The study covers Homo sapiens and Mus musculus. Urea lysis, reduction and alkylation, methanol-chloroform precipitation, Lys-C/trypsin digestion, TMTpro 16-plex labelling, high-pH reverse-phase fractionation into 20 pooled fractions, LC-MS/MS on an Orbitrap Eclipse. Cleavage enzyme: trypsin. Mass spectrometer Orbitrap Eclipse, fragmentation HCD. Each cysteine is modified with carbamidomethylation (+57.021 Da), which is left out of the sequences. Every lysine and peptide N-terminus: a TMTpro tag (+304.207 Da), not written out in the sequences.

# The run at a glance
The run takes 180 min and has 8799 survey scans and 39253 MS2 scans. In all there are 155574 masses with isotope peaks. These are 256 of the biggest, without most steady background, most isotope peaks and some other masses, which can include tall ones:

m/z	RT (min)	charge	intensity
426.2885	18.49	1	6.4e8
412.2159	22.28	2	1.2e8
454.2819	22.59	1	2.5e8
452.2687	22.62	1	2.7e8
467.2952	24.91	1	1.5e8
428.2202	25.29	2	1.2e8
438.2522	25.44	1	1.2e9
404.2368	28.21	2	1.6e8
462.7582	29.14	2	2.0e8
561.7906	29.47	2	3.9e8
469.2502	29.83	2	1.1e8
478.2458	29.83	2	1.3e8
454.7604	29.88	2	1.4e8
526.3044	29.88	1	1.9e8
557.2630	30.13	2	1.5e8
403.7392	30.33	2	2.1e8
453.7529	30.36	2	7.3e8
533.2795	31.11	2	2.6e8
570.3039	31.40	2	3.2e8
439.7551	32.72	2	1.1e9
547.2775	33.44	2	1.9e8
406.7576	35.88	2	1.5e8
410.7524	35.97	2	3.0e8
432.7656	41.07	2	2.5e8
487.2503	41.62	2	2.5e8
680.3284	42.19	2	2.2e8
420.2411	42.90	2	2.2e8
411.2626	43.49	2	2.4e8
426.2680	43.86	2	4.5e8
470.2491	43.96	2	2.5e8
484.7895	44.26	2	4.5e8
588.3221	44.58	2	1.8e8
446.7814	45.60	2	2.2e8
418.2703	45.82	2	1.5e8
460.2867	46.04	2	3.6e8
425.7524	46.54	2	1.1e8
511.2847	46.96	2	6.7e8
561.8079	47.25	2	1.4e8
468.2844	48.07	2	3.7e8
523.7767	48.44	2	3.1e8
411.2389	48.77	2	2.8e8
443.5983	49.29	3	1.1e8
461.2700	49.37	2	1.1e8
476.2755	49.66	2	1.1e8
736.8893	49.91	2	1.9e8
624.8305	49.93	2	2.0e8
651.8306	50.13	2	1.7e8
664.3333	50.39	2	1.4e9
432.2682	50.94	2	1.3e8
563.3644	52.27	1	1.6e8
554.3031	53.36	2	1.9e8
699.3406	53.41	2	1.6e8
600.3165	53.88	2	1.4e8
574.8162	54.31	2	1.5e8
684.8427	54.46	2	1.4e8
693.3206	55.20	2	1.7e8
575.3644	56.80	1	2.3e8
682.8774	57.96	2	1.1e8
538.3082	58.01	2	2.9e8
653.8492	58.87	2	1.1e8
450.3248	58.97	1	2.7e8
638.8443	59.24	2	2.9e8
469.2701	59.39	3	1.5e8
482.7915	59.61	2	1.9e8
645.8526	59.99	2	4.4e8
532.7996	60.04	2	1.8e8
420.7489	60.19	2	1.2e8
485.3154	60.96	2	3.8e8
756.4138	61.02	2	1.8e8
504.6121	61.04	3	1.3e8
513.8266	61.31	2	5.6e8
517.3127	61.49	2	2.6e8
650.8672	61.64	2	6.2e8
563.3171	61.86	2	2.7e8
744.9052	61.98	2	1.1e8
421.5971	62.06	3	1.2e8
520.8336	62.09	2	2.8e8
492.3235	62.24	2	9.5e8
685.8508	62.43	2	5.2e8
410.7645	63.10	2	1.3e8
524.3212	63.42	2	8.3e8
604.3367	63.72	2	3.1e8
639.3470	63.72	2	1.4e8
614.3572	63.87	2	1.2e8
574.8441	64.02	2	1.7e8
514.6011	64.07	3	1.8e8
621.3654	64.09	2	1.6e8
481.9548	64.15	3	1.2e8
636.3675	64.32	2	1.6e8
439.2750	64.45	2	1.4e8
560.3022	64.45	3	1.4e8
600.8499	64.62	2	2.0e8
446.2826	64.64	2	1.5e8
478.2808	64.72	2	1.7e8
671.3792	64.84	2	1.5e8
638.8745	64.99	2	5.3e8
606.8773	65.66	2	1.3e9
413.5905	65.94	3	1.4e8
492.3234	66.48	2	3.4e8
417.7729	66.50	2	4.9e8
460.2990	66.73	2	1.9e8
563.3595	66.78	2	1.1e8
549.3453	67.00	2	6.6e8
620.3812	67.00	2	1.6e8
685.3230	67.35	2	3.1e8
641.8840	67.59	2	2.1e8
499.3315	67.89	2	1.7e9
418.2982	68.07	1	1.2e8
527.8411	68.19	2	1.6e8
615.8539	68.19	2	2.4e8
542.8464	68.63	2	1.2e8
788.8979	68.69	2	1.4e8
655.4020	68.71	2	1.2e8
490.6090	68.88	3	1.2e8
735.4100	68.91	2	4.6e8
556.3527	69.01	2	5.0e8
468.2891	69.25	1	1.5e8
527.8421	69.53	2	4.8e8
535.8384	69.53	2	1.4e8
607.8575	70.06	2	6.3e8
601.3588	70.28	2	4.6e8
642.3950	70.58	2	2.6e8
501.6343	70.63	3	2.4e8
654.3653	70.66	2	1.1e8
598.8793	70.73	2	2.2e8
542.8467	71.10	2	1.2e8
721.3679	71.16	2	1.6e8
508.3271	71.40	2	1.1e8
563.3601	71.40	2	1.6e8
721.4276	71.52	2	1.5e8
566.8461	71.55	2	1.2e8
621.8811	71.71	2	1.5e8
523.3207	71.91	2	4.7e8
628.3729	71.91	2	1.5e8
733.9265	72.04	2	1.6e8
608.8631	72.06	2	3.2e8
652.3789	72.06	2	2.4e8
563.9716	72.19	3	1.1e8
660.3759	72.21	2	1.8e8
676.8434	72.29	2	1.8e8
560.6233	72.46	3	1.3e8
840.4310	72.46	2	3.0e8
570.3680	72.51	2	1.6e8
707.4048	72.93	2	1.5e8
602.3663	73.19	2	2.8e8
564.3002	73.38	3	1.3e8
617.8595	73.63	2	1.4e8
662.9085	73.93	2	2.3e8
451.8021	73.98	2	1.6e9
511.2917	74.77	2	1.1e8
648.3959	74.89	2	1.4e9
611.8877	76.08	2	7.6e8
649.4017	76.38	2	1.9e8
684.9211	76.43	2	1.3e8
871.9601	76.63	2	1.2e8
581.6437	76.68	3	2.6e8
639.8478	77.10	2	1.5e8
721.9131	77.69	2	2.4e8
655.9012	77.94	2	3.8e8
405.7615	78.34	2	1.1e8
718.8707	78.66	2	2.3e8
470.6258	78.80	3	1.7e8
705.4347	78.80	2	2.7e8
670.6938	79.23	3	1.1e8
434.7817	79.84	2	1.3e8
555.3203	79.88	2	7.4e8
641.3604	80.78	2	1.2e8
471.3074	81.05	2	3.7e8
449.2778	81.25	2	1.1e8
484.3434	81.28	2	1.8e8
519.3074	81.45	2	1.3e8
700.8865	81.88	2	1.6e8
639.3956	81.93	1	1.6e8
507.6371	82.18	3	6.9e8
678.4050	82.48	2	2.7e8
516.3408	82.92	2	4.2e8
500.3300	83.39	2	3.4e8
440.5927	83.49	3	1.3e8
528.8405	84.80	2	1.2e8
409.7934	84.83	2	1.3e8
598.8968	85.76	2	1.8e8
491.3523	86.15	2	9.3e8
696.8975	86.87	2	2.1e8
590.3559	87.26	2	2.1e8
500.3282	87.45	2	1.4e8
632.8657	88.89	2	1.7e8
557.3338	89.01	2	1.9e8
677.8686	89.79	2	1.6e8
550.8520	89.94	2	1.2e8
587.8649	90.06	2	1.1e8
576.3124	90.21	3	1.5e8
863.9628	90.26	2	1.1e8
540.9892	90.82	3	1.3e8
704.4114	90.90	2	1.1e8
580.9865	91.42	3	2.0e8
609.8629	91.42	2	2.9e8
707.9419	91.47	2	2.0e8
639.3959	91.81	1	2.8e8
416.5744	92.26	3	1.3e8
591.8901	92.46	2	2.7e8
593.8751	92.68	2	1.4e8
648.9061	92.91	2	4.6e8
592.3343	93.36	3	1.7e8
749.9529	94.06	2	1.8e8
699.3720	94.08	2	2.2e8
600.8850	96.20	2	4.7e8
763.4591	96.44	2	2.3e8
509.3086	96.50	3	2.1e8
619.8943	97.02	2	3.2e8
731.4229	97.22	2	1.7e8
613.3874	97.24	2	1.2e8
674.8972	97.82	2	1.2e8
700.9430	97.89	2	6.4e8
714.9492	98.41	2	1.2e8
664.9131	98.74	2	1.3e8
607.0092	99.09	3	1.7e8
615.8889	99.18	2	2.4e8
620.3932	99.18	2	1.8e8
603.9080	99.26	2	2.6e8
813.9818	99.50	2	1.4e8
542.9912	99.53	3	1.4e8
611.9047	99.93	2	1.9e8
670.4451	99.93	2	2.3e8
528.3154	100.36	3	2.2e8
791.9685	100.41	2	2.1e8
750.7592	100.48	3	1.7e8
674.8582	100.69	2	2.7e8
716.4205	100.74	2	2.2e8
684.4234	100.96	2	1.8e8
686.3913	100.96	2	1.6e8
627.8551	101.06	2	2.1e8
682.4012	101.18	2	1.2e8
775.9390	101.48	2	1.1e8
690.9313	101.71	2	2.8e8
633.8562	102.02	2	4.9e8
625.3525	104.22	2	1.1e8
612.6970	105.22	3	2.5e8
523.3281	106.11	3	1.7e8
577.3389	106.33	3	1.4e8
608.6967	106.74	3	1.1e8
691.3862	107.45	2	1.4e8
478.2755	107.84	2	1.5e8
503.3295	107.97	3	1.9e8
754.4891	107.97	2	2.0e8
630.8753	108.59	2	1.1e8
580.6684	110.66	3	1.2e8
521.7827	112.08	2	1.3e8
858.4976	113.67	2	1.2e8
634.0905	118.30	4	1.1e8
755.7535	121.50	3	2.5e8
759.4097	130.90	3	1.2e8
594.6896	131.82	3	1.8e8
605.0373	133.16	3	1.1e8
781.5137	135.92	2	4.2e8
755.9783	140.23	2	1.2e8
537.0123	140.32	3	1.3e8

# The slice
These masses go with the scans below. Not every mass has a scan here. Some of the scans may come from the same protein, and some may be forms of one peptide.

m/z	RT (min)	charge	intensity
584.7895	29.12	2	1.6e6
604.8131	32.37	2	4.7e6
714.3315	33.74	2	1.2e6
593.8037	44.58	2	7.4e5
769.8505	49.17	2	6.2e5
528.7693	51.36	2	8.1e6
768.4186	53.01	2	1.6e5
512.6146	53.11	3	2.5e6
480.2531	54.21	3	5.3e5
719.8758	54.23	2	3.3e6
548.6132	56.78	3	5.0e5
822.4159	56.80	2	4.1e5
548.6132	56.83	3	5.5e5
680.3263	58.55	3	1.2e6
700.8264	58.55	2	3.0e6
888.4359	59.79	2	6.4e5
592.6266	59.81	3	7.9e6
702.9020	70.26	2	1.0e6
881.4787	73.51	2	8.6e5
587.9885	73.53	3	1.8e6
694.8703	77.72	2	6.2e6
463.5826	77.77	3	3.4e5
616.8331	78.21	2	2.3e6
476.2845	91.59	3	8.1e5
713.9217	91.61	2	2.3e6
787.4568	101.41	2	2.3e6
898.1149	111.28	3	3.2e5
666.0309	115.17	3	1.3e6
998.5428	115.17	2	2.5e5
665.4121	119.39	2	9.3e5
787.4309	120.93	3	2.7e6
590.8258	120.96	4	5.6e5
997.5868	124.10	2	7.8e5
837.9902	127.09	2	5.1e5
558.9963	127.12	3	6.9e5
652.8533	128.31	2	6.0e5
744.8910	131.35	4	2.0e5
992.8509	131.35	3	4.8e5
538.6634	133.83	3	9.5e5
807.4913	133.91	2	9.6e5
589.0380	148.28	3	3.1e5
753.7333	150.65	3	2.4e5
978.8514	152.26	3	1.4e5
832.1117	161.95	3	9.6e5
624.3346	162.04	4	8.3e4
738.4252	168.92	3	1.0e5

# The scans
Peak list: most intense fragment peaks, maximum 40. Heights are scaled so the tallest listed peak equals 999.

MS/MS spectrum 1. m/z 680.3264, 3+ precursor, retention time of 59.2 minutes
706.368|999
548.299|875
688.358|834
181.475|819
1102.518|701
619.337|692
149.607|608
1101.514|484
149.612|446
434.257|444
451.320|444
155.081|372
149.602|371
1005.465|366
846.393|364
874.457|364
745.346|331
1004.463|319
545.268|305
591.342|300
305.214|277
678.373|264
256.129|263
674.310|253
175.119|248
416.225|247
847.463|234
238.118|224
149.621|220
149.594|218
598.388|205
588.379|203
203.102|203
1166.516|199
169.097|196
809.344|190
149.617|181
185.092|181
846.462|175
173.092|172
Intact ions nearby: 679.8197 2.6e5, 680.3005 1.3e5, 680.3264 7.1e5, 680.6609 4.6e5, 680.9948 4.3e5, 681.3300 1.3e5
Leading candidate: ENASPAPGTTAEEAM[+15.9949]SR
Conf.: high
Source protein: Large proline-rich protein BAG6 (Bag6, Q9Z1R2)
Ion assignments: y1 (175.119), ASP-H2O internal (238.118), ASP internal (256.129), intact tag (305.214), y4-CH4SO (416.225), b1 (434.257), y5-CH4SO (545.268), b2 (548.299), a3 (591.342), b3 (619.337), y6-CH4SO (674.310), a4 (678.373), b4-H2O (688.358), b4 (706.368), y7-CH4SO (745.346), y7 (809.344), y8-CH4SO (846.393), a6 (846.462), b6 (874.457), y10-CH4SO (1004.463), y10-CH4SO 13C (1005.465), y11-CH4SO (1101.514)

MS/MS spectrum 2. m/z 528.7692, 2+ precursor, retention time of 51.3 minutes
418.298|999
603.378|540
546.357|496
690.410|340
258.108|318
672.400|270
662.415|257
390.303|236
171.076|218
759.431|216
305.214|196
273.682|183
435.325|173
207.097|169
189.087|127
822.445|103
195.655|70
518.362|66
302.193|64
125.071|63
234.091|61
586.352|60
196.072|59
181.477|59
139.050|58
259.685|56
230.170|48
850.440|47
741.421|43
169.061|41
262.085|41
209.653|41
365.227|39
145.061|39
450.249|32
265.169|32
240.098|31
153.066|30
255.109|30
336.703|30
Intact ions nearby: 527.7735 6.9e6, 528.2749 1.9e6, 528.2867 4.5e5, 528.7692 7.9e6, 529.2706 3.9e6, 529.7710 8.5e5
Leading candidate: LQGSCTS
Conf.: high
Source protein: NFU1 iron-sulfur cluster scaffold homolog, mitochondrial (Nfu1, Q9QZ23)
Ion assignments: GS internal (145.061), y2-H2O (189.087), y2 (207.097), CT-CO internal (234.091), CT internal (262.085), intact tag (305.214), a1 (390.303), b1 (418.298), a2 (518.362), b2 (546.357), b3-NH3 (586.352), b3 (603.378), a4 (662.415), b4-H2O (672.400), b4 (690.410), a5 (822.445), b5 (850.440)

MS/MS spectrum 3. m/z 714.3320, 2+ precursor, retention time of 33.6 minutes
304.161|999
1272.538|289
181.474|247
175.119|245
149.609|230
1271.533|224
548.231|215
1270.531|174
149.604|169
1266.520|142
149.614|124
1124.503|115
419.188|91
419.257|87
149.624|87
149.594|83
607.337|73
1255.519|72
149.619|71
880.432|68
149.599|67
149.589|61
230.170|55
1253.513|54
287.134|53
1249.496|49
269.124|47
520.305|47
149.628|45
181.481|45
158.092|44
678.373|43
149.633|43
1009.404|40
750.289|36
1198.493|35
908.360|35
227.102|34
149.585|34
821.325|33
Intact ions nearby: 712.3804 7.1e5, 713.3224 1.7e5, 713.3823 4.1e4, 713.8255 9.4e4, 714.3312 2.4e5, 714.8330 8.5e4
Leading candidate: NTSASDEDER
Conf.: very high
Source protein: Leucine-rich repeat flightless-interacting protein 1 (LRRFIP1, Q32MZ4, Homo sapiens)
Ion assignments: y1-NH3 (158.092), y1 (175.119), y2-NH3 (287.134), y2 (304.161), y3 (419.188), b1 (419.257), b2 (520.305), y4 (548.231), b3 (607.337), b4 (678.373), y6 (750.289), y7 (821.325), b6 (880.432), y8 (908.360), y9 (1009.404), b8 (1124.503)

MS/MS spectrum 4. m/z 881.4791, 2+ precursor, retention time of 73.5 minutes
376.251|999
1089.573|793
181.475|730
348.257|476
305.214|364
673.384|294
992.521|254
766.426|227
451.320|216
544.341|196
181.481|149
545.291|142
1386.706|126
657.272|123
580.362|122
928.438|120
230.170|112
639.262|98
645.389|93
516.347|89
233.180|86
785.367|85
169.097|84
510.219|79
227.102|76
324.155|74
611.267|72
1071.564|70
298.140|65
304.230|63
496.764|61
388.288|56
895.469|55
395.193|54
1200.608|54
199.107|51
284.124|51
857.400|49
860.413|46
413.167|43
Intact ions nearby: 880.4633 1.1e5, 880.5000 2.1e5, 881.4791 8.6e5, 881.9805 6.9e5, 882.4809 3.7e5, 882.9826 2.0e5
Leading candidate: APAEPPEGEEK
Conf.: very high
Source protein: Chromodomain-helicase-DNA-binding protein 4 (Chd4, Q6PDQ2)
Ion assignments: PA internal (169.097), EP-CO internal (199.107), EP internal (227.102), PEG internal (284.124), PAE internal (298.140), intact tag (305.214), EPP internal (324.155), a1 (348.257), b1 (376.251), PAEP internal (395.193), PEGE internal (413.167), y1 (451.320), y6²⁺ (496.764), PPEGE internal (510.219), a3 (516.347), b3 (544.341), y7²⁺ (545.291), y2 (580.362), PPEGEE internal (639.262), a4 (645.389), b4 (673.384), y4 (766.426), y5 (895.469), y6 (992.521), y7-H2O (1071.564), y7 (1089.573), y8-H2O (1200.608), y10 (1386.706)

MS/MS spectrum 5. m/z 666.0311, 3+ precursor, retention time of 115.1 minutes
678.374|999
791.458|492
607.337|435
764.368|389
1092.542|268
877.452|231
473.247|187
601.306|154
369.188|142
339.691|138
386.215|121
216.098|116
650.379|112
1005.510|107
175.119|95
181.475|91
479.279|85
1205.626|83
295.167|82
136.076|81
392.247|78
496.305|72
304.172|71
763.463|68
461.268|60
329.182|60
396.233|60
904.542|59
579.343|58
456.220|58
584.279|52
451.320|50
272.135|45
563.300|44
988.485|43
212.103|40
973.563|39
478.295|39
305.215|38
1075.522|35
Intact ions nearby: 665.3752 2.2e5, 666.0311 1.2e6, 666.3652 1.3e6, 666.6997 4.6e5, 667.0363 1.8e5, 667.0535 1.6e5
Leading candidate: SSQALLSQLYQSPNR
Conf.: very high
Source protein: ELAV-like protein 4 (Elavl4, Q61701)
Ion assignments: immonium Y (136.076), y1 (175.119), PN internal (212.103), SQ internal (216.098), y2-NH3 (272.135), intact tag (305.215), LSQ internal (329.182), y3-NH3 (369.188), y3 (386.215), b1 (392.247), y4-NH3 (456.220), b2-H2O (461.268), y4 (473.247), b2 (479.279), a3 (579.343), y5-NH3 (584.279), y5 (601.306), b3 (607.337), a4 (650.379), b4 (678.374), a5 (763.463), y6 (764.368), b5 (791.458), y7 (877.452), b6 (904.542), b7-H2O (973.563), y8-NH3 (988.485), y8 (1005.510), y9-NH3 (1075.522), y9 (1092.542), y10 (1205.626)

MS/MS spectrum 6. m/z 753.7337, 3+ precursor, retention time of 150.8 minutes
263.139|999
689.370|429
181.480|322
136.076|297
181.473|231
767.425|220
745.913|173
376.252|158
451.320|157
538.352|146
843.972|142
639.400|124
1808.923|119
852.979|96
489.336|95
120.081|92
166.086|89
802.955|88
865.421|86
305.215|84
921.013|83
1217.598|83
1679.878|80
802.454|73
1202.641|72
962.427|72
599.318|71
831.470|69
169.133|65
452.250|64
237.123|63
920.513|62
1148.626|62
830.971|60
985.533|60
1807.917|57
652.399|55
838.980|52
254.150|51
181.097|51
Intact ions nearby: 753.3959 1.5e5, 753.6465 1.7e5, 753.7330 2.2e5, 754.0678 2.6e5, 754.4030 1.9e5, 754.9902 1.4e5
Leading candidate: AIYDIERPDLITYEPF
Conf.: very high
Source protein: Actin-binding LIM protein 1 (Ablim1, Q8K4G5)
Ion assignments: immonium F (120.081), immonium Y (136.076), y1 (166.086), y2 (263.139), intact tag (305.215), b1 (376.252), b2 (489.336), b3 (652.399), b9²⁺ (689.370), b10²⁺ (745.913), b4 (767.425), b11²⁺ (802.454), b11²⁺ 13C (802.955), b12-H2O²⁺ (843.972), b12²⁺ (852.979), b7-NH3 (1148.626)

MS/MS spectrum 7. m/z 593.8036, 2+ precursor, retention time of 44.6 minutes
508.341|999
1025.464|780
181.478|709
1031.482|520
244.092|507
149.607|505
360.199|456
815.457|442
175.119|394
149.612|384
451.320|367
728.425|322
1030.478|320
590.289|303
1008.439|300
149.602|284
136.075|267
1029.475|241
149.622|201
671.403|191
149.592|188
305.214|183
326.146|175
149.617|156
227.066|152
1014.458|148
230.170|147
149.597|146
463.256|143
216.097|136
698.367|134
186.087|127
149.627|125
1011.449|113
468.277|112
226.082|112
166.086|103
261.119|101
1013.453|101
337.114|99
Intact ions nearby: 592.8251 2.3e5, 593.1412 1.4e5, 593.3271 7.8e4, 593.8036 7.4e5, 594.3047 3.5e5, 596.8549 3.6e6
Leading candidate: YETEGQR
Conf.: high
Source protein: SH3 domain-containing YSC84-like protein 1 (Sh3yl1, O08641)
Ion assignments: immonium Y (136.075), y1 (175.119), intact tag (305.214), y3 (360.199), b1 (468.277), y5 (590.289), b3 (698.367)

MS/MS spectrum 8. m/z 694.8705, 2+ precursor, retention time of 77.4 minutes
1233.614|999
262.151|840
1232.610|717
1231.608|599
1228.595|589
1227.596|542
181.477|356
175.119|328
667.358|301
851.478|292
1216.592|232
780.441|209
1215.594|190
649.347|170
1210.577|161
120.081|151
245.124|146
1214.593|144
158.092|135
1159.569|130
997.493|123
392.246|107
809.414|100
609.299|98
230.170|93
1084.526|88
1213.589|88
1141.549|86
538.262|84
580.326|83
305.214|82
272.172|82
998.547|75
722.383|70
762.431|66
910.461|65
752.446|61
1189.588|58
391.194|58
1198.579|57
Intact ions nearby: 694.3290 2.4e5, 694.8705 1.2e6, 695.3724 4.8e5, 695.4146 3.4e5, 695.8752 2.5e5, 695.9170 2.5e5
Leading candidate: SSTSLAFESR
Conf.: very high
Source protein: Cytospin-B (Specc1, Q5SXY1)
Ion assignments: immonium F (120.081), y1-NH3 (158.092), y1 (175.119), y2-NH3 (245.124), y2 (262.151), intact tag (305.214), y3 (391.194), b1 (392.246), y4 (538.262), b3 (580.326), y5 (609.299), b4-H2O (649.347), b4 (667.358), y6 (722.383), a5 (752.446), b5-H2O (762.431), b5 (780.441), y7 (809.414), b6 (851.478), y8 (910.461), y9 (997.493), b7 (998.547)

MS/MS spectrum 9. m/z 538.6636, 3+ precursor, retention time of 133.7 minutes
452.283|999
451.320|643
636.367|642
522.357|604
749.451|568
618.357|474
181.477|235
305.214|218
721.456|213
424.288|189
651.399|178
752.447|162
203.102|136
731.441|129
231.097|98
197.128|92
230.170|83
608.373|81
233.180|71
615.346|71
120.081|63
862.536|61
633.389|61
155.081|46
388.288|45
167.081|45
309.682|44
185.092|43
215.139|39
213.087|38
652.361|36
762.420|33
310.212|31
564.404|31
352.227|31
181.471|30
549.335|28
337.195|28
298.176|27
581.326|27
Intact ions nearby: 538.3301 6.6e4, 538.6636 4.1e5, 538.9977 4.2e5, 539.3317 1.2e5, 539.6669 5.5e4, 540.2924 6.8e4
Leading candidate: FPSLLTEAK
Conf.: very high
Source protein: DCN1-like protein 3 (Dcun1d3, Q8K0V2)
Ion assignments: immonium F (120.081), PS-H2O internal (167.081), PS internal (185.092), LT-H2O internal (197.128), TE-CO internal (203.102), TE-H2O internal (213.087), LT internal (215.139), TE internal (231.097), PSL internal (298.176), intact tag (305.214), a1 (424.288), y1 (451.320), b1 (452.283), y2 (522.357), b2 (549.335), a3 (608.373), b3-H2O (618.357), y3-H2O (633.389), b3 (636.367), y3 (651.399), a4 (721.456), b4-H2O (731.441), b4 (749.451), y4 (752.447), b5 (862.536)

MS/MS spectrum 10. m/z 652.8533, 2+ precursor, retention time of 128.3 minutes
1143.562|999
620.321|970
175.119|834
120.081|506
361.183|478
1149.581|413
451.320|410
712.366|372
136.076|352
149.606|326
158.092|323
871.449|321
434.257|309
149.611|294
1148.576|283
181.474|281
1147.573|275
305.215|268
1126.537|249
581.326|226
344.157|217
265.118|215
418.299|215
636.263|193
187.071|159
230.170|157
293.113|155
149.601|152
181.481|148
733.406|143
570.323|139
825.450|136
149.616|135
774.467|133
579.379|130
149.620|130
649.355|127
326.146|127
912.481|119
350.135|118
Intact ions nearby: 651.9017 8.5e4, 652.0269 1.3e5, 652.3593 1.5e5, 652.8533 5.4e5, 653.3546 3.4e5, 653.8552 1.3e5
Leading candidate: EFMLSFAR
Conf.: very high
Source protein: SWI/SNF-related matrix-associated actin-dependent regulator of chromatin subfamily D member 1 (Smarcd1, Q61466)
Ion assignments: immonium F (120.081), y1-NH3 (158.092), y1 (175.119), intact tag (305.215), b1 (434.257), b2 (581.326), b3 (712.366), b4 (825.450), y7 (871.449), b5 (912.481)

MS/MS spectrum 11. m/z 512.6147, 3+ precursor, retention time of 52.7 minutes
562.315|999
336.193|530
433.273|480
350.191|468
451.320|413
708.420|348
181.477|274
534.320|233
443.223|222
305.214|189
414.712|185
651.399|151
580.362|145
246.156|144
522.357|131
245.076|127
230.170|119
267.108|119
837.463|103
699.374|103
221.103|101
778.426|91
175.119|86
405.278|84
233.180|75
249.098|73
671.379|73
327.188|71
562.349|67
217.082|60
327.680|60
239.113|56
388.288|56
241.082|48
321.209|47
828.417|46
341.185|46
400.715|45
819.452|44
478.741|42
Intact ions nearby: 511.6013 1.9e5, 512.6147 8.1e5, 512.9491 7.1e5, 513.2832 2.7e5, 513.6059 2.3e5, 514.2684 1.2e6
Leading candidate: QEHEGAEK
Conf.: very high
Source protein: Cytospin-B (Specc1, Q5SXY1)
Ion assignments: EH-CO internal (239.113), EH-H2O internal (249.098), EH internal (267.108), intact tag (305.214), b3-H2O²⁺ (341.185), b3²⁺ (350.191), a1 (405.278), b4²⁺ (414.712), b1 (433.273), b5²⁺ (443.223), y1 (451.320), b6²⁺ (478.741), a2 (534.320), b2 (562.315), y2-H2O (562.349), y2 (580.362), y3 (651.399), a3 (671.379), b3 (699.374), y4 (708.420), y5-H2O (819.452), b4 (828.417), y5 (837.463)

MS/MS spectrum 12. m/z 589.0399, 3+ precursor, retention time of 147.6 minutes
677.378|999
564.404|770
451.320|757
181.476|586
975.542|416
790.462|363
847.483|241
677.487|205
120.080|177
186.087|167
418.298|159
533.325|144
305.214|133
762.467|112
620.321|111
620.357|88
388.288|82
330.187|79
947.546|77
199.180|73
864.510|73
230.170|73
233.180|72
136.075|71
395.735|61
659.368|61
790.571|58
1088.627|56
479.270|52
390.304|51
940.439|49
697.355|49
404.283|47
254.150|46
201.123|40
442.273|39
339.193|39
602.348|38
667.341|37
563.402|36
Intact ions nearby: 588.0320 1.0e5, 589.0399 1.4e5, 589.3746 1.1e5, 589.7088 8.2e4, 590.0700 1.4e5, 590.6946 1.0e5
Leading candidate: LN[+0.9840]SGLGQLILK
Conf.: very high
Source protein: Actin-binding LIM protein 1 (Ablim1, Q8K4G5)
Ion assignments: GQ internal (186.087), intact tag (305.214), a1 (390.304), b1 (418.298), y1 (451.320), b2 (533.325), y2 (564.404), b3-H2O (602.348), b3 (620.357), b4-H2O (659.368), b4 (677.378), y3 (677.487), a5 (762.467), b5 (790.462), y4 (790.571), b6 (847.483), a7 (947.546), b7 (975.542), b8 (1088.627)

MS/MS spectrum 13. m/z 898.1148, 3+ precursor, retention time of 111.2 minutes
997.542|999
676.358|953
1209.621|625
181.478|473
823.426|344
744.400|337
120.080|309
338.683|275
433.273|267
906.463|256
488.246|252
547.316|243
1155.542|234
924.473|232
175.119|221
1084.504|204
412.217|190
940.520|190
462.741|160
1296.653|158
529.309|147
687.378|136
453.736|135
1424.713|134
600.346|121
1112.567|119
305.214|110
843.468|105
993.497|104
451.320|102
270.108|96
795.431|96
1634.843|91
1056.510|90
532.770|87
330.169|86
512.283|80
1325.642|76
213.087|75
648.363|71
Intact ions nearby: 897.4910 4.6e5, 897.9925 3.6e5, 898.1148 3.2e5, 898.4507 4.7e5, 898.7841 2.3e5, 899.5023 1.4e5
Leading candidate: QNEFTCALGASPDGPVGSAGPTVR
Conf.: very high
Source protein: Pannexin-2 (Panx2, Q6IMP4)
Ion assignments: immonium F (120.080), y1 (175.119), PD internal (213.087), PDG internal (270.108), intact tag (305.214), PVGSA internal (412.217), b1 (433.273), y5-NH3 (512.283), y5 (529.309), b2 (547.316), y6 (600.346), a3 (648.363), b3 (676.358), y7 (687.378), y8 (744.400), a4 (795.431), b4 (823.426), y9 (843.468), b5-H2O (906.463), b5 (924.473), y10 (940.520), y11 (997.542), a6 (1056.510), b6 (1084.504), y12 (1112.567), b7 (1155.542), y13 (1209.621), y14 (1296.653), b9 (1325.642), y16 (1424.713)

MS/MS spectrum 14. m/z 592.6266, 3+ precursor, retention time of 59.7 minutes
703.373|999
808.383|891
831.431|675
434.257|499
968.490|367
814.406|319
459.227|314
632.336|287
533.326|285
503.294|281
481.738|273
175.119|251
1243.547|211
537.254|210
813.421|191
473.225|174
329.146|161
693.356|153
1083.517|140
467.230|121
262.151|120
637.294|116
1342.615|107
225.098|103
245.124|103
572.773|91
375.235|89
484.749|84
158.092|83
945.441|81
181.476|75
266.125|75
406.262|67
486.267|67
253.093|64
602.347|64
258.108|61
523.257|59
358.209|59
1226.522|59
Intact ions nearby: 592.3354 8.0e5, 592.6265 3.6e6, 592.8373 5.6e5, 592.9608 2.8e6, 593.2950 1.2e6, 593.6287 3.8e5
Leading candidate: EVCDHQAEQLSR
Conf.: very high
Source protein: Cytospin-B (Specc1, Q5SXY1)
Ion assignments: y1-NH3 (158.092), y1 (175.119), DH-CO internal (225.098), y2-NH3 (245.124), DH internal (253.093), EQ internal (258.108), y2 (262.151), HQ internal (266.125), QAE internal (329.146), y3-NH3 (358.209), y3 (375.235), a1 (406.262), b1 (434.257), b5²⁺ (473.225), y8²⁺ (484.749), y4-NH3 (486.267), y4 (503.294), b2 (533.326), b6²⁺ (537.254), b7²⁺ (572.773), y5 (632.336), b8²⁺ (637.294), b3 (693.356), y6 (703.373), b4 (808.383), y7-H2O (813.421), y7-NH3 (814.406), y7 (831.431), b5 (945.441), y8 (968.490), y9 (1083.517), y10-NH3 (1226.522), y10 (1243.547), y11 (1342.615)

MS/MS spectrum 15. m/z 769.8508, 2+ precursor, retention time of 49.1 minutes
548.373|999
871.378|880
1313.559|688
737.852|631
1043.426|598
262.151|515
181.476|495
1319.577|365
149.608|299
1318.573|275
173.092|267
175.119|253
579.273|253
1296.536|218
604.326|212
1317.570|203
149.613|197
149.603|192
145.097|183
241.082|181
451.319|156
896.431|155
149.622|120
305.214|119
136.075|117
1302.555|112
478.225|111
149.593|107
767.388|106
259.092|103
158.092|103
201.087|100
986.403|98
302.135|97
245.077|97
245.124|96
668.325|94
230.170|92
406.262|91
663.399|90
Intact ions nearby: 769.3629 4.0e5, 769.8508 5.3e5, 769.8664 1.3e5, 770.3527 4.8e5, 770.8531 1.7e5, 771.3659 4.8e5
Leading candidate: TM[+15.9949]DYETSESR
Conf.: very high
Source protein: Disheveled-associated activator of morphogenesis 1 (Daam1, Q8BPM0)
Ion assignments: immonium Y (136.075), y1-NH3 (158.092), y1 (175.119), y2-NH3 (245.124), y2 (262.151), intact tag (305.214), b1 (406.262), y4 (478.225), y5 (579.273), b3-CH4SO (604.326), b3 (668.325), precursor-CH4SO²⁺ (737.852), b4-CH4SO (767.388), y7 (871.378), b5-CH4SO (896.431), y8 (986.403)

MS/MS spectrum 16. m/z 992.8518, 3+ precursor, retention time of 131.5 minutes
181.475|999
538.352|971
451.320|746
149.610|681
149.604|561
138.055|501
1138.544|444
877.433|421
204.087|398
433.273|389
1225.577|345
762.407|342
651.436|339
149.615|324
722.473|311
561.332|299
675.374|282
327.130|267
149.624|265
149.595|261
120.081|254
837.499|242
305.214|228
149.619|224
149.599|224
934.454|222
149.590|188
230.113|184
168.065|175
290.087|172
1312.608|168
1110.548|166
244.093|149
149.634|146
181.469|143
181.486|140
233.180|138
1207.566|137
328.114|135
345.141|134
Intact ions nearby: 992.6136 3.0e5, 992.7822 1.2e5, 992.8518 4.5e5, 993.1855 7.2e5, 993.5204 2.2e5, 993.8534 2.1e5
Leading candidate: QQNSN[+0.9840]GGFSSTQDTVVALDALSK
Conf.: very high
Source protein: Murinoglobulin-1 (Mug1, P28665) (or a close relative)
Ion assignments: immonium F (120.081), TQ internal (230.113), QD internal (244.093), intact tag (305.214), TQD-H2O internal (327.130), TQD internal (345.141), b1 (433.273), y1 (451.320), y2 (538.352), b2 (561.332), y3 (651.436), b3 (675.374), y4 (722.473), b4 (762.407), y5 (837.499), b5 (877.433), b6 (934.454), a8 (1110.548), b8 (1138.544), b9-H2O (1207.566), b9 (1225.577), b10 (1312.608)

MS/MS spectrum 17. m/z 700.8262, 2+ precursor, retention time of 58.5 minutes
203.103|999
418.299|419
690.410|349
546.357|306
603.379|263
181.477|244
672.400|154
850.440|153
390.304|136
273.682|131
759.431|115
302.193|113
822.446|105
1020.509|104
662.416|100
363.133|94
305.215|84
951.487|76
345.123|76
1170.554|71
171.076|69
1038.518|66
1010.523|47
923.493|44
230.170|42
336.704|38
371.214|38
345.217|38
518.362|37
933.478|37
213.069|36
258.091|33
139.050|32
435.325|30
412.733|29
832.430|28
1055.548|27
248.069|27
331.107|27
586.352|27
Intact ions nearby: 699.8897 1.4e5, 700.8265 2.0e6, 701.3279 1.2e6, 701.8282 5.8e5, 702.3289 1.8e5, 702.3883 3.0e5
Relative to scan 2, this peptide measures about 344.11 Da heavier. Shared peaks include that scan's b1, b2, b3, b4 and b5.
Leading candidate: LQGSCTSCPS
Conf.: very high
Source protein: NFU1 iron-sulfur cluster scaffold homolog, mitochondrial (Nfu1, Q9QZ23)
Ion assignments: y2 (203.103), SC internal (248.069), CP internal (258.091), intact tag (305.215), y3-H2O (345.123), y3 (363.133), a1 (390.304), b1 (418.299), a2 (518.362), b2 (546.357), b3-NH3 (586.352), b3 (603.379), a4 (662.416), b4-H2O (672.400), b4 (690.410), a5 (822.446), b5-H2O (832.430), b5 (850.440), a6 (923.493), b6-H2O (933.478), b6 (951.487), a7 (1010.523), b7-H2O (1020.509), b7 (1038.518)

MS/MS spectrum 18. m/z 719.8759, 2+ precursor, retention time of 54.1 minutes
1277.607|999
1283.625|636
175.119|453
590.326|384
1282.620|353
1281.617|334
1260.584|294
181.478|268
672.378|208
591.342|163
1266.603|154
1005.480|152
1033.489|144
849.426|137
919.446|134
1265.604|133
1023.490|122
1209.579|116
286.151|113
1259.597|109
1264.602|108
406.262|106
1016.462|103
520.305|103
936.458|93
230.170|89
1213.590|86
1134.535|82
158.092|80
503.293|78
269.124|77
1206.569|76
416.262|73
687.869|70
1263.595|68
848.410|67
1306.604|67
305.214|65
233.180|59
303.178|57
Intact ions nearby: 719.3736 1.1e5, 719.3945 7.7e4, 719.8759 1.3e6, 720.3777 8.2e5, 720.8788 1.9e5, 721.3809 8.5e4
Leading candidate: TNAEESSLQR
Conf.: very high
Source protein: DCN1-like protein 3 (Dcun1d3, Q8K0V2)
Ion assignments: y1-NH3 (158.092), y1 (175.119), y2-NH3 (286.151), y2 (303.178), intact tag (305.214), b1 (406.262), y3 (416.262), y4 (503.293), b2 (520.305), y5 (590.326), b3 (591.342), y7 (848.410), b5 (849.426), y8 (919.446), b6 (936.458), b7-H2O (1005.480), y9-NH3 (1016.462), b7 (1023.490), y9 (1033.489)

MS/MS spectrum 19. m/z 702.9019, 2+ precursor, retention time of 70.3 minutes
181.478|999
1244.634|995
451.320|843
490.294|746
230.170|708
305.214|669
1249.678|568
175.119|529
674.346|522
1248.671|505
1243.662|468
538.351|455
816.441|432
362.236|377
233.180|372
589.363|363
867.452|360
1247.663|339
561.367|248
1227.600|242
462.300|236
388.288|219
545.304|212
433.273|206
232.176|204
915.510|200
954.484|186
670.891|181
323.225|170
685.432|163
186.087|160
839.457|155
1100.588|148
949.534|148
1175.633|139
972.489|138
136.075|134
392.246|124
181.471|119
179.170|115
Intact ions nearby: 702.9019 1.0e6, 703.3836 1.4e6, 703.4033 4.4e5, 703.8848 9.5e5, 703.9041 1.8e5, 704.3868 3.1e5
Leading candidate: GQVDYSK
Conf.: low
Source protein: Apoptosis-stimulating of p53 protein 1 (Ppp1r13b, Q62415), if the peptide is right
Ion assignments: immonium Y (136.075), intact tag (305.214), b1 (362.236), y1 (451.320), a2 (462.300), b2 (490.294), y2 (538.351), a3 (561.367), b3 (589.363), y4 (816.441), a5 (839.457), b5 (867.452), y5 (915.510), b6 (954.484)

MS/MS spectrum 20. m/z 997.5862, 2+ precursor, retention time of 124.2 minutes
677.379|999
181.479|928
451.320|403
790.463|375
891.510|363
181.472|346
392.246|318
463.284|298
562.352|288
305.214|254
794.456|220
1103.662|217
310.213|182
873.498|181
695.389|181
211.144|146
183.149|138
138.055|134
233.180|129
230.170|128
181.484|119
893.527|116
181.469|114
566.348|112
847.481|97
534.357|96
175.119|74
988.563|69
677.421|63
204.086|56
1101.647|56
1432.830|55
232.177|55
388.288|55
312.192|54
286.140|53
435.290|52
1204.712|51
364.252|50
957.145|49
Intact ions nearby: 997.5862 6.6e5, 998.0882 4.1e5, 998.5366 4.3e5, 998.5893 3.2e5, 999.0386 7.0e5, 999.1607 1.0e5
Leading candidate: SAVDLTPIVVEDK
Conf.: very high
Source protein: Chromodomain-helicase-DNA-binding protein 4 (Chd4, Q6PDQ2)
Ion assignments: PI-CO internal (183.149), PI internal (211.144), AVD internal (286.140), intact tag (305.214), PIV internal (310.213), LTP internal (312.192), a1 (364.252), b1 (392.246), a2 (435.290), y1 (451.320), b2 (463.284), a3 (534.357), b3 (562.352), y2 (566.348), b4 (677.379), y3 (695.389), b5 (790.463), y4 (794.456), b6-H2O (873.498), b6 (891.510), y5 (893.527), b7 (988.563), b8 (1101.647), y7 (1103.662), y8 (1204.712), y10 (1432.830)

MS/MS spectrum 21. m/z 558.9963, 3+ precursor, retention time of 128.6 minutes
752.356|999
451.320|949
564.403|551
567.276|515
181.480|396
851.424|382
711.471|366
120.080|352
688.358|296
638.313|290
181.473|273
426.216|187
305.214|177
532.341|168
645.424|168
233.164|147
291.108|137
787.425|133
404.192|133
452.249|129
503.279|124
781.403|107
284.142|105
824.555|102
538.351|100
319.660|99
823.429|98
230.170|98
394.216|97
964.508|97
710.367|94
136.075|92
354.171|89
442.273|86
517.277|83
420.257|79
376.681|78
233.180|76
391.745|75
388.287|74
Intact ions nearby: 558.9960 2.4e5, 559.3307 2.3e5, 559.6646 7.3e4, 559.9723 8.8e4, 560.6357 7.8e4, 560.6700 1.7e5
Leading candidate: M[+15.9949]DANVLFLK
Conf.: very high
Source protein: Sulfotransferase 4A1 (Sult4a1, P63046)
Ion assignments: immonium F (120.080), intact tag (305.214), y1 (451.320), b1 (452.249), b2-CH4SO (503.279), y2 (564.403), b2 (567.276), b3 (638.313), b4-CH4SO (688.358), y3 (711.471), b4 (752.356), b5-CH4SO (787.425), a5 (823.429), y4 (824.555), b5 (851.424), b6 (964.508)

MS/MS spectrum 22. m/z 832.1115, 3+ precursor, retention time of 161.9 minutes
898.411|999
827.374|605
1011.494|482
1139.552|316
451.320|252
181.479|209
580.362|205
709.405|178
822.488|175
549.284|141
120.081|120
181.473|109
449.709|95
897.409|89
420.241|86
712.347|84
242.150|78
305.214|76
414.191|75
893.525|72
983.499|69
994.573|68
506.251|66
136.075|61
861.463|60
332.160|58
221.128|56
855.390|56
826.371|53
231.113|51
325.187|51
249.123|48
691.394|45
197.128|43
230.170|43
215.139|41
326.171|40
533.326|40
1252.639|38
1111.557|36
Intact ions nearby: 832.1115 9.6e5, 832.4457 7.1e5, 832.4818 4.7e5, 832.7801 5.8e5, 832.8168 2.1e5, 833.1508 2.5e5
Leading candidate: DEYDALQITFTALEEK
Conf.: very high
Source protein: Autophagy-related protein 16-1 (Atg16l1, Q8C0J2)
Ion assignments: immonium F (120.081), immonium Y (136.075), IT-H2O internal (197.128), IT internal (215.139), TF-CO internal (221.128), TF-H2O internal (231.113), LQ internal (242.150), TF internal (249.123), intact tag (305.214), b1 (420.241), y1 (451.320), b2 (549.284), y2 (580.362), y3-H2O (691.394), y3 (709.405), b3 (712.347), y4 (822.488), b4 (827.374), y5 (893.525), b5 (898.411), a6 (983.499), y6 (994.573), b6 (1011.494), a7 (1111.557), b7 (1139.552), b8 (1252.639)

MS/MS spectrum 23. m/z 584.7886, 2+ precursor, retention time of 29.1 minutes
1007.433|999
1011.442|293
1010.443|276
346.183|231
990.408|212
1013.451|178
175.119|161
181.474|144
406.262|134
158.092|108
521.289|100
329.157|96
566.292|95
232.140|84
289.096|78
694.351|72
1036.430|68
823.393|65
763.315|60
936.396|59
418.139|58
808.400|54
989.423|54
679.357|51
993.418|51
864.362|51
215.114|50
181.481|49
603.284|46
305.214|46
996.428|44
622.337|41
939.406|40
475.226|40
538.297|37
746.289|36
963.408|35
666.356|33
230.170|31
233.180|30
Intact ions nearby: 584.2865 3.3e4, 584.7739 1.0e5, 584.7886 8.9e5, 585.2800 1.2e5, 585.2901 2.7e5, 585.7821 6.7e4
Leading candidate: TCQENGR
Conf.: very high
Source protein: Complement factor B (Cfb, P04186)
Ion assignments: y1-NH3 (158.092), y1 (175.119), y2-NH3 (215.114), y2 (232.140), intact tag (305.214), y3-NH3 (329.157), y3 (346.183), b1 (406.262), CQE internal (418.139), y4 (475.226), a2 (538.297), b2 (566.292), y5 (603.284), a3 (666.356), b3 (694.351), y6-NH3 (746.289), y6 (763.315), b4 (823.393)

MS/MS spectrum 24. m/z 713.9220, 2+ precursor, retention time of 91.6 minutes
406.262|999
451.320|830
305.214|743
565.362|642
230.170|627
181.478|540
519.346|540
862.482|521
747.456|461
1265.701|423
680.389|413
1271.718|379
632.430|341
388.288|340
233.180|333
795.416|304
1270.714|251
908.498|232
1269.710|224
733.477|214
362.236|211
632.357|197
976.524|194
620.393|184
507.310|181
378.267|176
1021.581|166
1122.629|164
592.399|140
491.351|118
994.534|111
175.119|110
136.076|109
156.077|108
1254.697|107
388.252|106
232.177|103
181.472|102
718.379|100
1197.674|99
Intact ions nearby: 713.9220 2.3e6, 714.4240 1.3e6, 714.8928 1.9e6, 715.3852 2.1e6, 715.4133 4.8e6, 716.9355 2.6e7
Leading candidate: TLLDDNK
Conf.: very high
Source protein: N-acyl-phosphatidylethanolamine-hydrolyzing phospholipase D (Napepld, Q8BH82)
Ion assignments: intact tag (305.214), a1 (378.267), b1 (406.262), y1 (451.320), a2 (491.351), b2 (519.346), y2 (565.362), b3 (632.430), y3 (680.389), b4 (747.456), y4 (795.416), b5 (862.482), y5 (908.498), b6 (976.524), y6 (1021.581)

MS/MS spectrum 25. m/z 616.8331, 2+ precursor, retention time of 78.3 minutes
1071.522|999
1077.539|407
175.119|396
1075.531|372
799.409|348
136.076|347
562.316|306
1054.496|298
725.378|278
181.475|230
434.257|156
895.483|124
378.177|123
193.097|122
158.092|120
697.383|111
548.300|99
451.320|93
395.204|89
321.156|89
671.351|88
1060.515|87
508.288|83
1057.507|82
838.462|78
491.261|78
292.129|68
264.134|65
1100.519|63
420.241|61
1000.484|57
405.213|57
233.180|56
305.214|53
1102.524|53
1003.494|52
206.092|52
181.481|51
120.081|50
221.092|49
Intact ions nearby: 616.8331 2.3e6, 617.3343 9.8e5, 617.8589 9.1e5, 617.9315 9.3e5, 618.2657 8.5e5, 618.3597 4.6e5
Leading candidate: EQYLGYR
Conf.: very high
Source protein: Nucleoporin p58/p45 (Nup58, Q8R332)
Ion assignments: immonium Y (136.076), y1-NH3 (158.092), y1 (175.119), GY-CO internal (193.097), GY internal (221.092), QY-CO internal (264.134), QY internal (292.129), intact tag (305.214), y2-NH3 (321.156), y3-NH3 (378.177), y3 (395.204), QYL internal (405.213), b1 (434.257), y4-NH3 (491.261), y4 (508.288), b2 (562.316), y5 (671.351), a3 (697.383), b3 (725.378), y6 (799.409), b4 (838.462), b5 (895.483)

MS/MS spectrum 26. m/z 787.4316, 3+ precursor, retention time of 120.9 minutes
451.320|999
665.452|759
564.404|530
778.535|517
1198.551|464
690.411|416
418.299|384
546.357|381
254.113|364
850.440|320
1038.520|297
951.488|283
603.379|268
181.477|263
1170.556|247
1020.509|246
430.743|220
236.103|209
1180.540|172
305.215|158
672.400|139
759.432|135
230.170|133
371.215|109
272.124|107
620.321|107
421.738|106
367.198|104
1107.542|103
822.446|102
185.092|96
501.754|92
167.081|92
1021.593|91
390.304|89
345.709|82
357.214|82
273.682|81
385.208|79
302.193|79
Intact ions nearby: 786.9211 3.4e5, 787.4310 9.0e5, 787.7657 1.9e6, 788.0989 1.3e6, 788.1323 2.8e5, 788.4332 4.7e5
Relative to scan 17, the neutral mass is about 959.64 Da heavier. Shared peaks include that scan's b1, b2, b3, b4, b5, b6 and b7.
Leading candidate: LQGSCTSCPSSIITLK
Conf.: very high
Source protein: NFU1 iron-sulfur cluster scaffold homolog, mitochondrial (Nfu1, Q9QZ23)
Ion assignments: PS-H2O internal (167.081), PS internal (185.092), PSS-H2O internal (254.113), PSS internal (272.124), intact tag (305.215), PSSI internal (385.208), a1 (390.304), b1 (418.299), y1 (451.320), b2 (546.357), y2 (564.404), b3 (603.379), y3 (665.452), b4-H2O (672.400), b4 (690.411), y4 (778.535), a5 (822.446), b5 (850.440), b6 (951.488), b7-H2O (1020.509), b7 (1038.520), a8 (1170.556), b8-H2O (1180.540), b8 (1198.551)

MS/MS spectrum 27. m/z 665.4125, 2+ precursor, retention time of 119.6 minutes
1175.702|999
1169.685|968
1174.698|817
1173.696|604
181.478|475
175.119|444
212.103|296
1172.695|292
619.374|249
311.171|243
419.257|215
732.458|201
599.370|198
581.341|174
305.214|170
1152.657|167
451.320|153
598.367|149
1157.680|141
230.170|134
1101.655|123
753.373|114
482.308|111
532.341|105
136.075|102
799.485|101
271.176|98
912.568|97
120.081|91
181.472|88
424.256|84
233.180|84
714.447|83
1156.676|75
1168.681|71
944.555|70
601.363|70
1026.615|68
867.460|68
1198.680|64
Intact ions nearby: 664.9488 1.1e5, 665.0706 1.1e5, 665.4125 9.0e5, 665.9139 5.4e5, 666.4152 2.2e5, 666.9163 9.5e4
Leading candidate: NISIPNVLR
Conf.: very high
Source protein: N-acyl-phosphatidylethanolamine-hydrolyzing phospholipase D (Napepld, Q8BH82)
Ion assignments: y1 (175.119), y2-NH3 (271.176), intact tag (305.214), PNV internal (311.171), b1 (419.257), IPNV internal (424.256), b2 (532.341), y5-NH3 (581.341), y5 (598.367), b3-H2O (601.363), b3 (619.374), b4-H2O (714.447), b4 (732.458)

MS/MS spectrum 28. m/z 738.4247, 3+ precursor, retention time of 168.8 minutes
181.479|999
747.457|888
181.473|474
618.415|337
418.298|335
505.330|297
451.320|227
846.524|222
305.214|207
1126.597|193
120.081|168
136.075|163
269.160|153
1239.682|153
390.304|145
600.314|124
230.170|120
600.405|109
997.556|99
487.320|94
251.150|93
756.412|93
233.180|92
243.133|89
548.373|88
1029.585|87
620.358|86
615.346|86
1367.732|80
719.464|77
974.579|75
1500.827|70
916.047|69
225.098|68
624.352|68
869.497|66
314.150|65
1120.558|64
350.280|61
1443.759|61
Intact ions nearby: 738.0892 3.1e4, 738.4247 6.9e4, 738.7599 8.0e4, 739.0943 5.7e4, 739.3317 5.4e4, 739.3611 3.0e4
Leading candidate: ISLEVQLEQLRPFSHL
Conf.: very high
Source protein: RalBP1-associated Eps domain-containing protein 1 (Reps1, O54916)
Ion assignments: immonium F (120.081), SH internal (225.098), LE internal (243.133), y2-H2O (251.150), y2 (269.160), intact tag (305.214), a1 (390.304), b1 (418.298), b2-H2O (487.320), b2 (505.330), y5 (600.314), b3-H2O (600.405), b3 (618.415), a4 (719.464), b4 (747.457), y6 (756.412), b5 (846.524), y7 (869.497), b6 (974.579), y8 (997.556), y9 (1126.597), y10 (1239.682), y11 (1367.732)

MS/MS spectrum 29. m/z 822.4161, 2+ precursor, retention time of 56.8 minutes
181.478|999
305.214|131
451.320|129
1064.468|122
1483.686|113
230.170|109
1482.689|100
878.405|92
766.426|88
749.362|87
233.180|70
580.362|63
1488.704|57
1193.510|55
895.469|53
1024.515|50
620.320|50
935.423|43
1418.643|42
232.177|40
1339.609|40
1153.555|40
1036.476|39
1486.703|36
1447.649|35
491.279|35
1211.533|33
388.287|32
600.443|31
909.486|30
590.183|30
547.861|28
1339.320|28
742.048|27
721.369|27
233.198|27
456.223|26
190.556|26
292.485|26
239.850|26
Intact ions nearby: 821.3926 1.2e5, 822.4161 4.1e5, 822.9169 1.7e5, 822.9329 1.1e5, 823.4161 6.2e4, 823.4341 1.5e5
Leading candidate: GEEEEGEEK
Conf.: very high
Source protein: Zinc finger protein 771 (Znf771, Q8BJ90)
Ion assignments: intact tag (305.214), y1 (451.320), b2 (491.279), y2 (580.362), b3 (620.320), a4 (721.369), b4 (749.362), y4 (766.426), b5 (878.405), y5 (895.469), b6 (935.423), y6 (1024.515), a7 (1036.476), b7 (1064.468), y7 (1153.555), b8 (1193.510)

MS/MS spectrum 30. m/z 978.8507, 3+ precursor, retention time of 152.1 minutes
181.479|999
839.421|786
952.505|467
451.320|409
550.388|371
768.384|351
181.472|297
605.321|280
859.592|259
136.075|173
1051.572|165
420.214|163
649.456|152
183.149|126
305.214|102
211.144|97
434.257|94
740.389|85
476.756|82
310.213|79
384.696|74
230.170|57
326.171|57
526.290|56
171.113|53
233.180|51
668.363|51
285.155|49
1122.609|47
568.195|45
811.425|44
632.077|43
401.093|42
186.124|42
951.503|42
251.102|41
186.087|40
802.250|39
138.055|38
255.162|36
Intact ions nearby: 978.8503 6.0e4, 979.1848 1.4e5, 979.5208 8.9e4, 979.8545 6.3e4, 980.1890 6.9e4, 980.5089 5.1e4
Leading candidate: EGNYAIVANVESMDYDPLVVK
Conf.: very high
Source protein: Exocyst complex component 4 (Exoc4, O35382)
Ion assignments: immonium Y (136.075), VA internal (171.113), PL-CO internal (183.149), AN internal (186.087), PL internal (211.144), VAN internal (285.155), intact tag (305.214), PLV internal (310.213), DPL internal (326.171), b1 (434.257), y1 (451.320), y2 (550.388), b3 (605.321), y3 (649.456), a4 (740.389), b4 (768.384), a5 (811.425), b5 (839.421), y5 (859.592), b6 (952.505), b7 (1051.572), b8 (1122.609)

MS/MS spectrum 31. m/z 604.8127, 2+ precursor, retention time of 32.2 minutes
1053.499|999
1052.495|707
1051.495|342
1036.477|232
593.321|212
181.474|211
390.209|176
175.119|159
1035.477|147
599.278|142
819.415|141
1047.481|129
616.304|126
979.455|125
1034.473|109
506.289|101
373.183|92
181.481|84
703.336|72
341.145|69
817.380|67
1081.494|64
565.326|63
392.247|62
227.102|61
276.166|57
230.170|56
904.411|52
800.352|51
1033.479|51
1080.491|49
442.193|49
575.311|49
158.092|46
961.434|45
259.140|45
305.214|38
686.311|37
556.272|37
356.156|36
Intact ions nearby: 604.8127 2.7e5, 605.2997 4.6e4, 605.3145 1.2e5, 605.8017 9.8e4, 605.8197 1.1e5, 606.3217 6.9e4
Leading candidate: SNSPENTR
Conf.: very high
Source protein: Phospholipid phosphatase-related protein type 4 (Plppr4, Q7TME0)
Ion assignments: y1-NH3 (158.092), y1 (175.119), y2-NH3 (259.140), y2 (276.166), intact tag (305.214), PEN internal (341.145), y3-NH3 (373.183), y3 (390.209), b1 (392.247), PENT internal (442.193), b2 (506.289), a3 (565.326), b3-H2O (575.311), b3 (593.321), y5-NH3 (599.278), y5 (616.304), y6-NH3 (686.311), y6 (703.336), y7-NH3 (800.352), y7 (817.380), b5 (819.415)

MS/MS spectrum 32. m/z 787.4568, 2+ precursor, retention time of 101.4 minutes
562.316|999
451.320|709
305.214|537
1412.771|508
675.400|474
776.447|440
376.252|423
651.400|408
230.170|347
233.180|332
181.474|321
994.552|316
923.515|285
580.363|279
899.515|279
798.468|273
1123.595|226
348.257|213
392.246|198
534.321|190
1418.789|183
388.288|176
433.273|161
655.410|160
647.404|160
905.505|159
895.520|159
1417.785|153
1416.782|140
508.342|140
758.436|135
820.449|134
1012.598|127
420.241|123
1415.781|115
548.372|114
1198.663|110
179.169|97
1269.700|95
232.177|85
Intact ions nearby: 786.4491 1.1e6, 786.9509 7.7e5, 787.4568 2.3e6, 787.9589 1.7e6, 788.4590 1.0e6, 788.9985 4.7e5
Leading candidate: AGEITFAEK
Conf.: very high
Source protein: Transferrin receptor protein 1 (Tfrc, Q62351)
Ion assignments: intact tag (305.214), a1 (348.257), b1 (376.252), b2 (433.273), y1 (451.320), a3 (534.321), b3 (562.316), y2 (580.363), a4 (647.404), y3 (651.400), b4 (675.400), b5-H2O (758.436), b5 (776.447), y4 (798.468), a6 (895.520), y5 (899.515), b6-H2O (905.505), b6 (923.515), b7 (994.552), y6 (1012.598), b8 (1123.595), y8 (1198.663)

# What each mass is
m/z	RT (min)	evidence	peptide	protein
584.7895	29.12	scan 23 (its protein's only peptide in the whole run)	TCQENGR	Cfb (rests on one peptide)
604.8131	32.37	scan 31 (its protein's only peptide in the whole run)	SNSPENTR	Plppr4 (rests on one peptide)
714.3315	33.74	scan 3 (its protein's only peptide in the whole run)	NTSASDEDER	LRRFIP1 (rests on one peptide)
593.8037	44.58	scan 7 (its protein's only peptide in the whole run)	YETEGQR	Sh3yl1 (rests on one peptide)
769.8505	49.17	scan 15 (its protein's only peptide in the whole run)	TM[+15.9949]DYETSESR	Daam1 (rests on one peptide)
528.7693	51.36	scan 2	LQGSCTS	Nfu1
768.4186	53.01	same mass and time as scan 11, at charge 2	QEHEGAEK	Specc1
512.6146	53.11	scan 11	QEHEGAEK	Specc1
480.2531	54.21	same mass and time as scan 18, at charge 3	TNAEESSLQR	Dcun1d3
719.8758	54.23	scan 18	TNAEESSLQR	Dcun1d3
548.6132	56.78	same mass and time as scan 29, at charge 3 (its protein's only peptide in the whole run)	GEEEEGEEK	Znf771 (rests on one peptide)
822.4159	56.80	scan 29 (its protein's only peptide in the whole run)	GEEEEGEEK	Znf771 (rests on one peptide)
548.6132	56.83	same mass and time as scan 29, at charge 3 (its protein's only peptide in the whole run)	GEEEEGEEK	Znf771 (rests on one peptide)
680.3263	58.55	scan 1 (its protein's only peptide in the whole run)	ENASPAPGTTAEEAM[+15.9949]SR	Bag6 (rests on one peptide)
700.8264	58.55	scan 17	LQGSCTSCPS	Nfu1
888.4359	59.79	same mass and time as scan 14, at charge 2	EVCDHQAEQLSR	Specc1
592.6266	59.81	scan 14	EVCDHQAEQLSR	Specc1
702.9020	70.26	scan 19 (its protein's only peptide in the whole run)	GQVDYSK (uncertain)	Ppp1r13b, if the peptide is right (rests on one peptide)
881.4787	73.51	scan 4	APAEPPEGEEK	Chd4
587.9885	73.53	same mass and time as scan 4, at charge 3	APAEPPEGEEK	Chd4
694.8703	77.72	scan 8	SSTSLAFESR	Specc1
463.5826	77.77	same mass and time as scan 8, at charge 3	SSTSLAFESR	Specc1
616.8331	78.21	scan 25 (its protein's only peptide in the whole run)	EQYLGYR	Nup58 (rests on one peptide)
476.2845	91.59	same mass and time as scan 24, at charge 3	TLLDDNK	Napepld
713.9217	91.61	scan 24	TLLDDNK	Napepld
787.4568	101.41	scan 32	AGEITFAEK	Tfrc
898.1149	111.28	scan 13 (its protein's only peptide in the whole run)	QNEFTCALGASPDGPVGSAGPTVR	Panx2 (rests on one peptide)
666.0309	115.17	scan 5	SSQALLSQLYQSPNR	Elavl4
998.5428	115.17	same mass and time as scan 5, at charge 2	SSQALLSQLYQSPNR	Elavl4
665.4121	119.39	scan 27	NISIPNVLR	Napepld
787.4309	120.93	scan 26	LQGSCTSCPSSIITLK	Nfu1
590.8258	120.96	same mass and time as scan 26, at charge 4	LQGSCTSCPSSIITLK	Nfu1
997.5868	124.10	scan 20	SAVDLTPIVVEDK	Chd4
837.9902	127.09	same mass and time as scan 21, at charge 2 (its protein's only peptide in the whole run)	M[+15.9949]DANVLFLK	Sult4a1 (rests on one peptide)
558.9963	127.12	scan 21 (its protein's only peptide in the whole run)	M[+15.9949]DANVLFLK	Sult4a1 (rests on one peptide)
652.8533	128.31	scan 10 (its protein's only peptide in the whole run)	EFMLSFAR	Smarcd1 (rests on one peptide)
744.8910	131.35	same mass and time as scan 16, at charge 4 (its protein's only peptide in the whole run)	QQNSN[+0.9840]GGFSSTQDTVVALDALSK	Mug1 (or a close relative) (rests on one peptide)
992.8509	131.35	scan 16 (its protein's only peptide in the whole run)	QQNSN[+0.9840]GGFSSTQDTVVALDALSK	Mug1 (or a close relative) (rests on one peptide)
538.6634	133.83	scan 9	FPSLLTEAK	Dcun1d3
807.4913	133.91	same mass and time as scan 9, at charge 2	FPSLLTEAK	Dcun1d3
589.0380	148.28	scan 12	LN[+0.9840]SGLGQLILK	Ablim1
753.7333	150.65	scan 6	AIYDIERPDLITYEPF	Ablim1
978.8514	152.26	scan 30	EGNYAIVANVESMDYDPLVVK	Exoc4
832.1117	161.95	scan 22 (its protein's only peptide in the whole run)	DEYDALQITFTALEEK	Atg16l1 (rests on one peptide)
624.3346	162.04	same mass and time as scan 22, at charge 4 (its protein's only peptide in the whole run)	DEYDALQITFTALEEK	Atg16l1 (rests on one peptide)
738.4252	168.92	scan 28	ISLEVQLEQLRPFSHL	Reps1

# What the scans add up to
- Scans 2, 17 and 26: 3 peptides of NFU1 iron-sulfur cluster scaffold homolog, mitochondrial (Nfu1, Q9QZ23). These scans cover residues 206-221 of its 255 residues.
- Scans 4 and 20: 2 peptides of Chromodomain-helicase-DNA-binding protein 4 (Chd4, Q6PDQ2). These scans cover residues 1610-1620 and 1651-1663 of its 1915 residues.
- Scans 6 and 12: 2 peptides of Actin-binding LIM protein 1 (Ablim1, Q8K4G5). These scans cover residues 438-453 and 694-704 of its 861 residues.
- Scans 8, 11 and 14: 3 peptides of Cytospin-B (Specc1, Q5SXY1). These scans cover residues 37-46, 155-162 and 631-642 of its 1067 residues.
- Scans 9 and 18: 2 peptides of DCN1-like protein 3 (Dcun1d3, Q8K0V2). These scans cover residues 81-90 and 166-174 of its 304 residues.
- Scans 24 and 27: 2 peptides of N-acyl-phosphatidylethanolamine-hydrolyzing phospholipase D (Napepld, Q8BH82). These scans cover residues 74-82 and 258-264 of its 396 residues.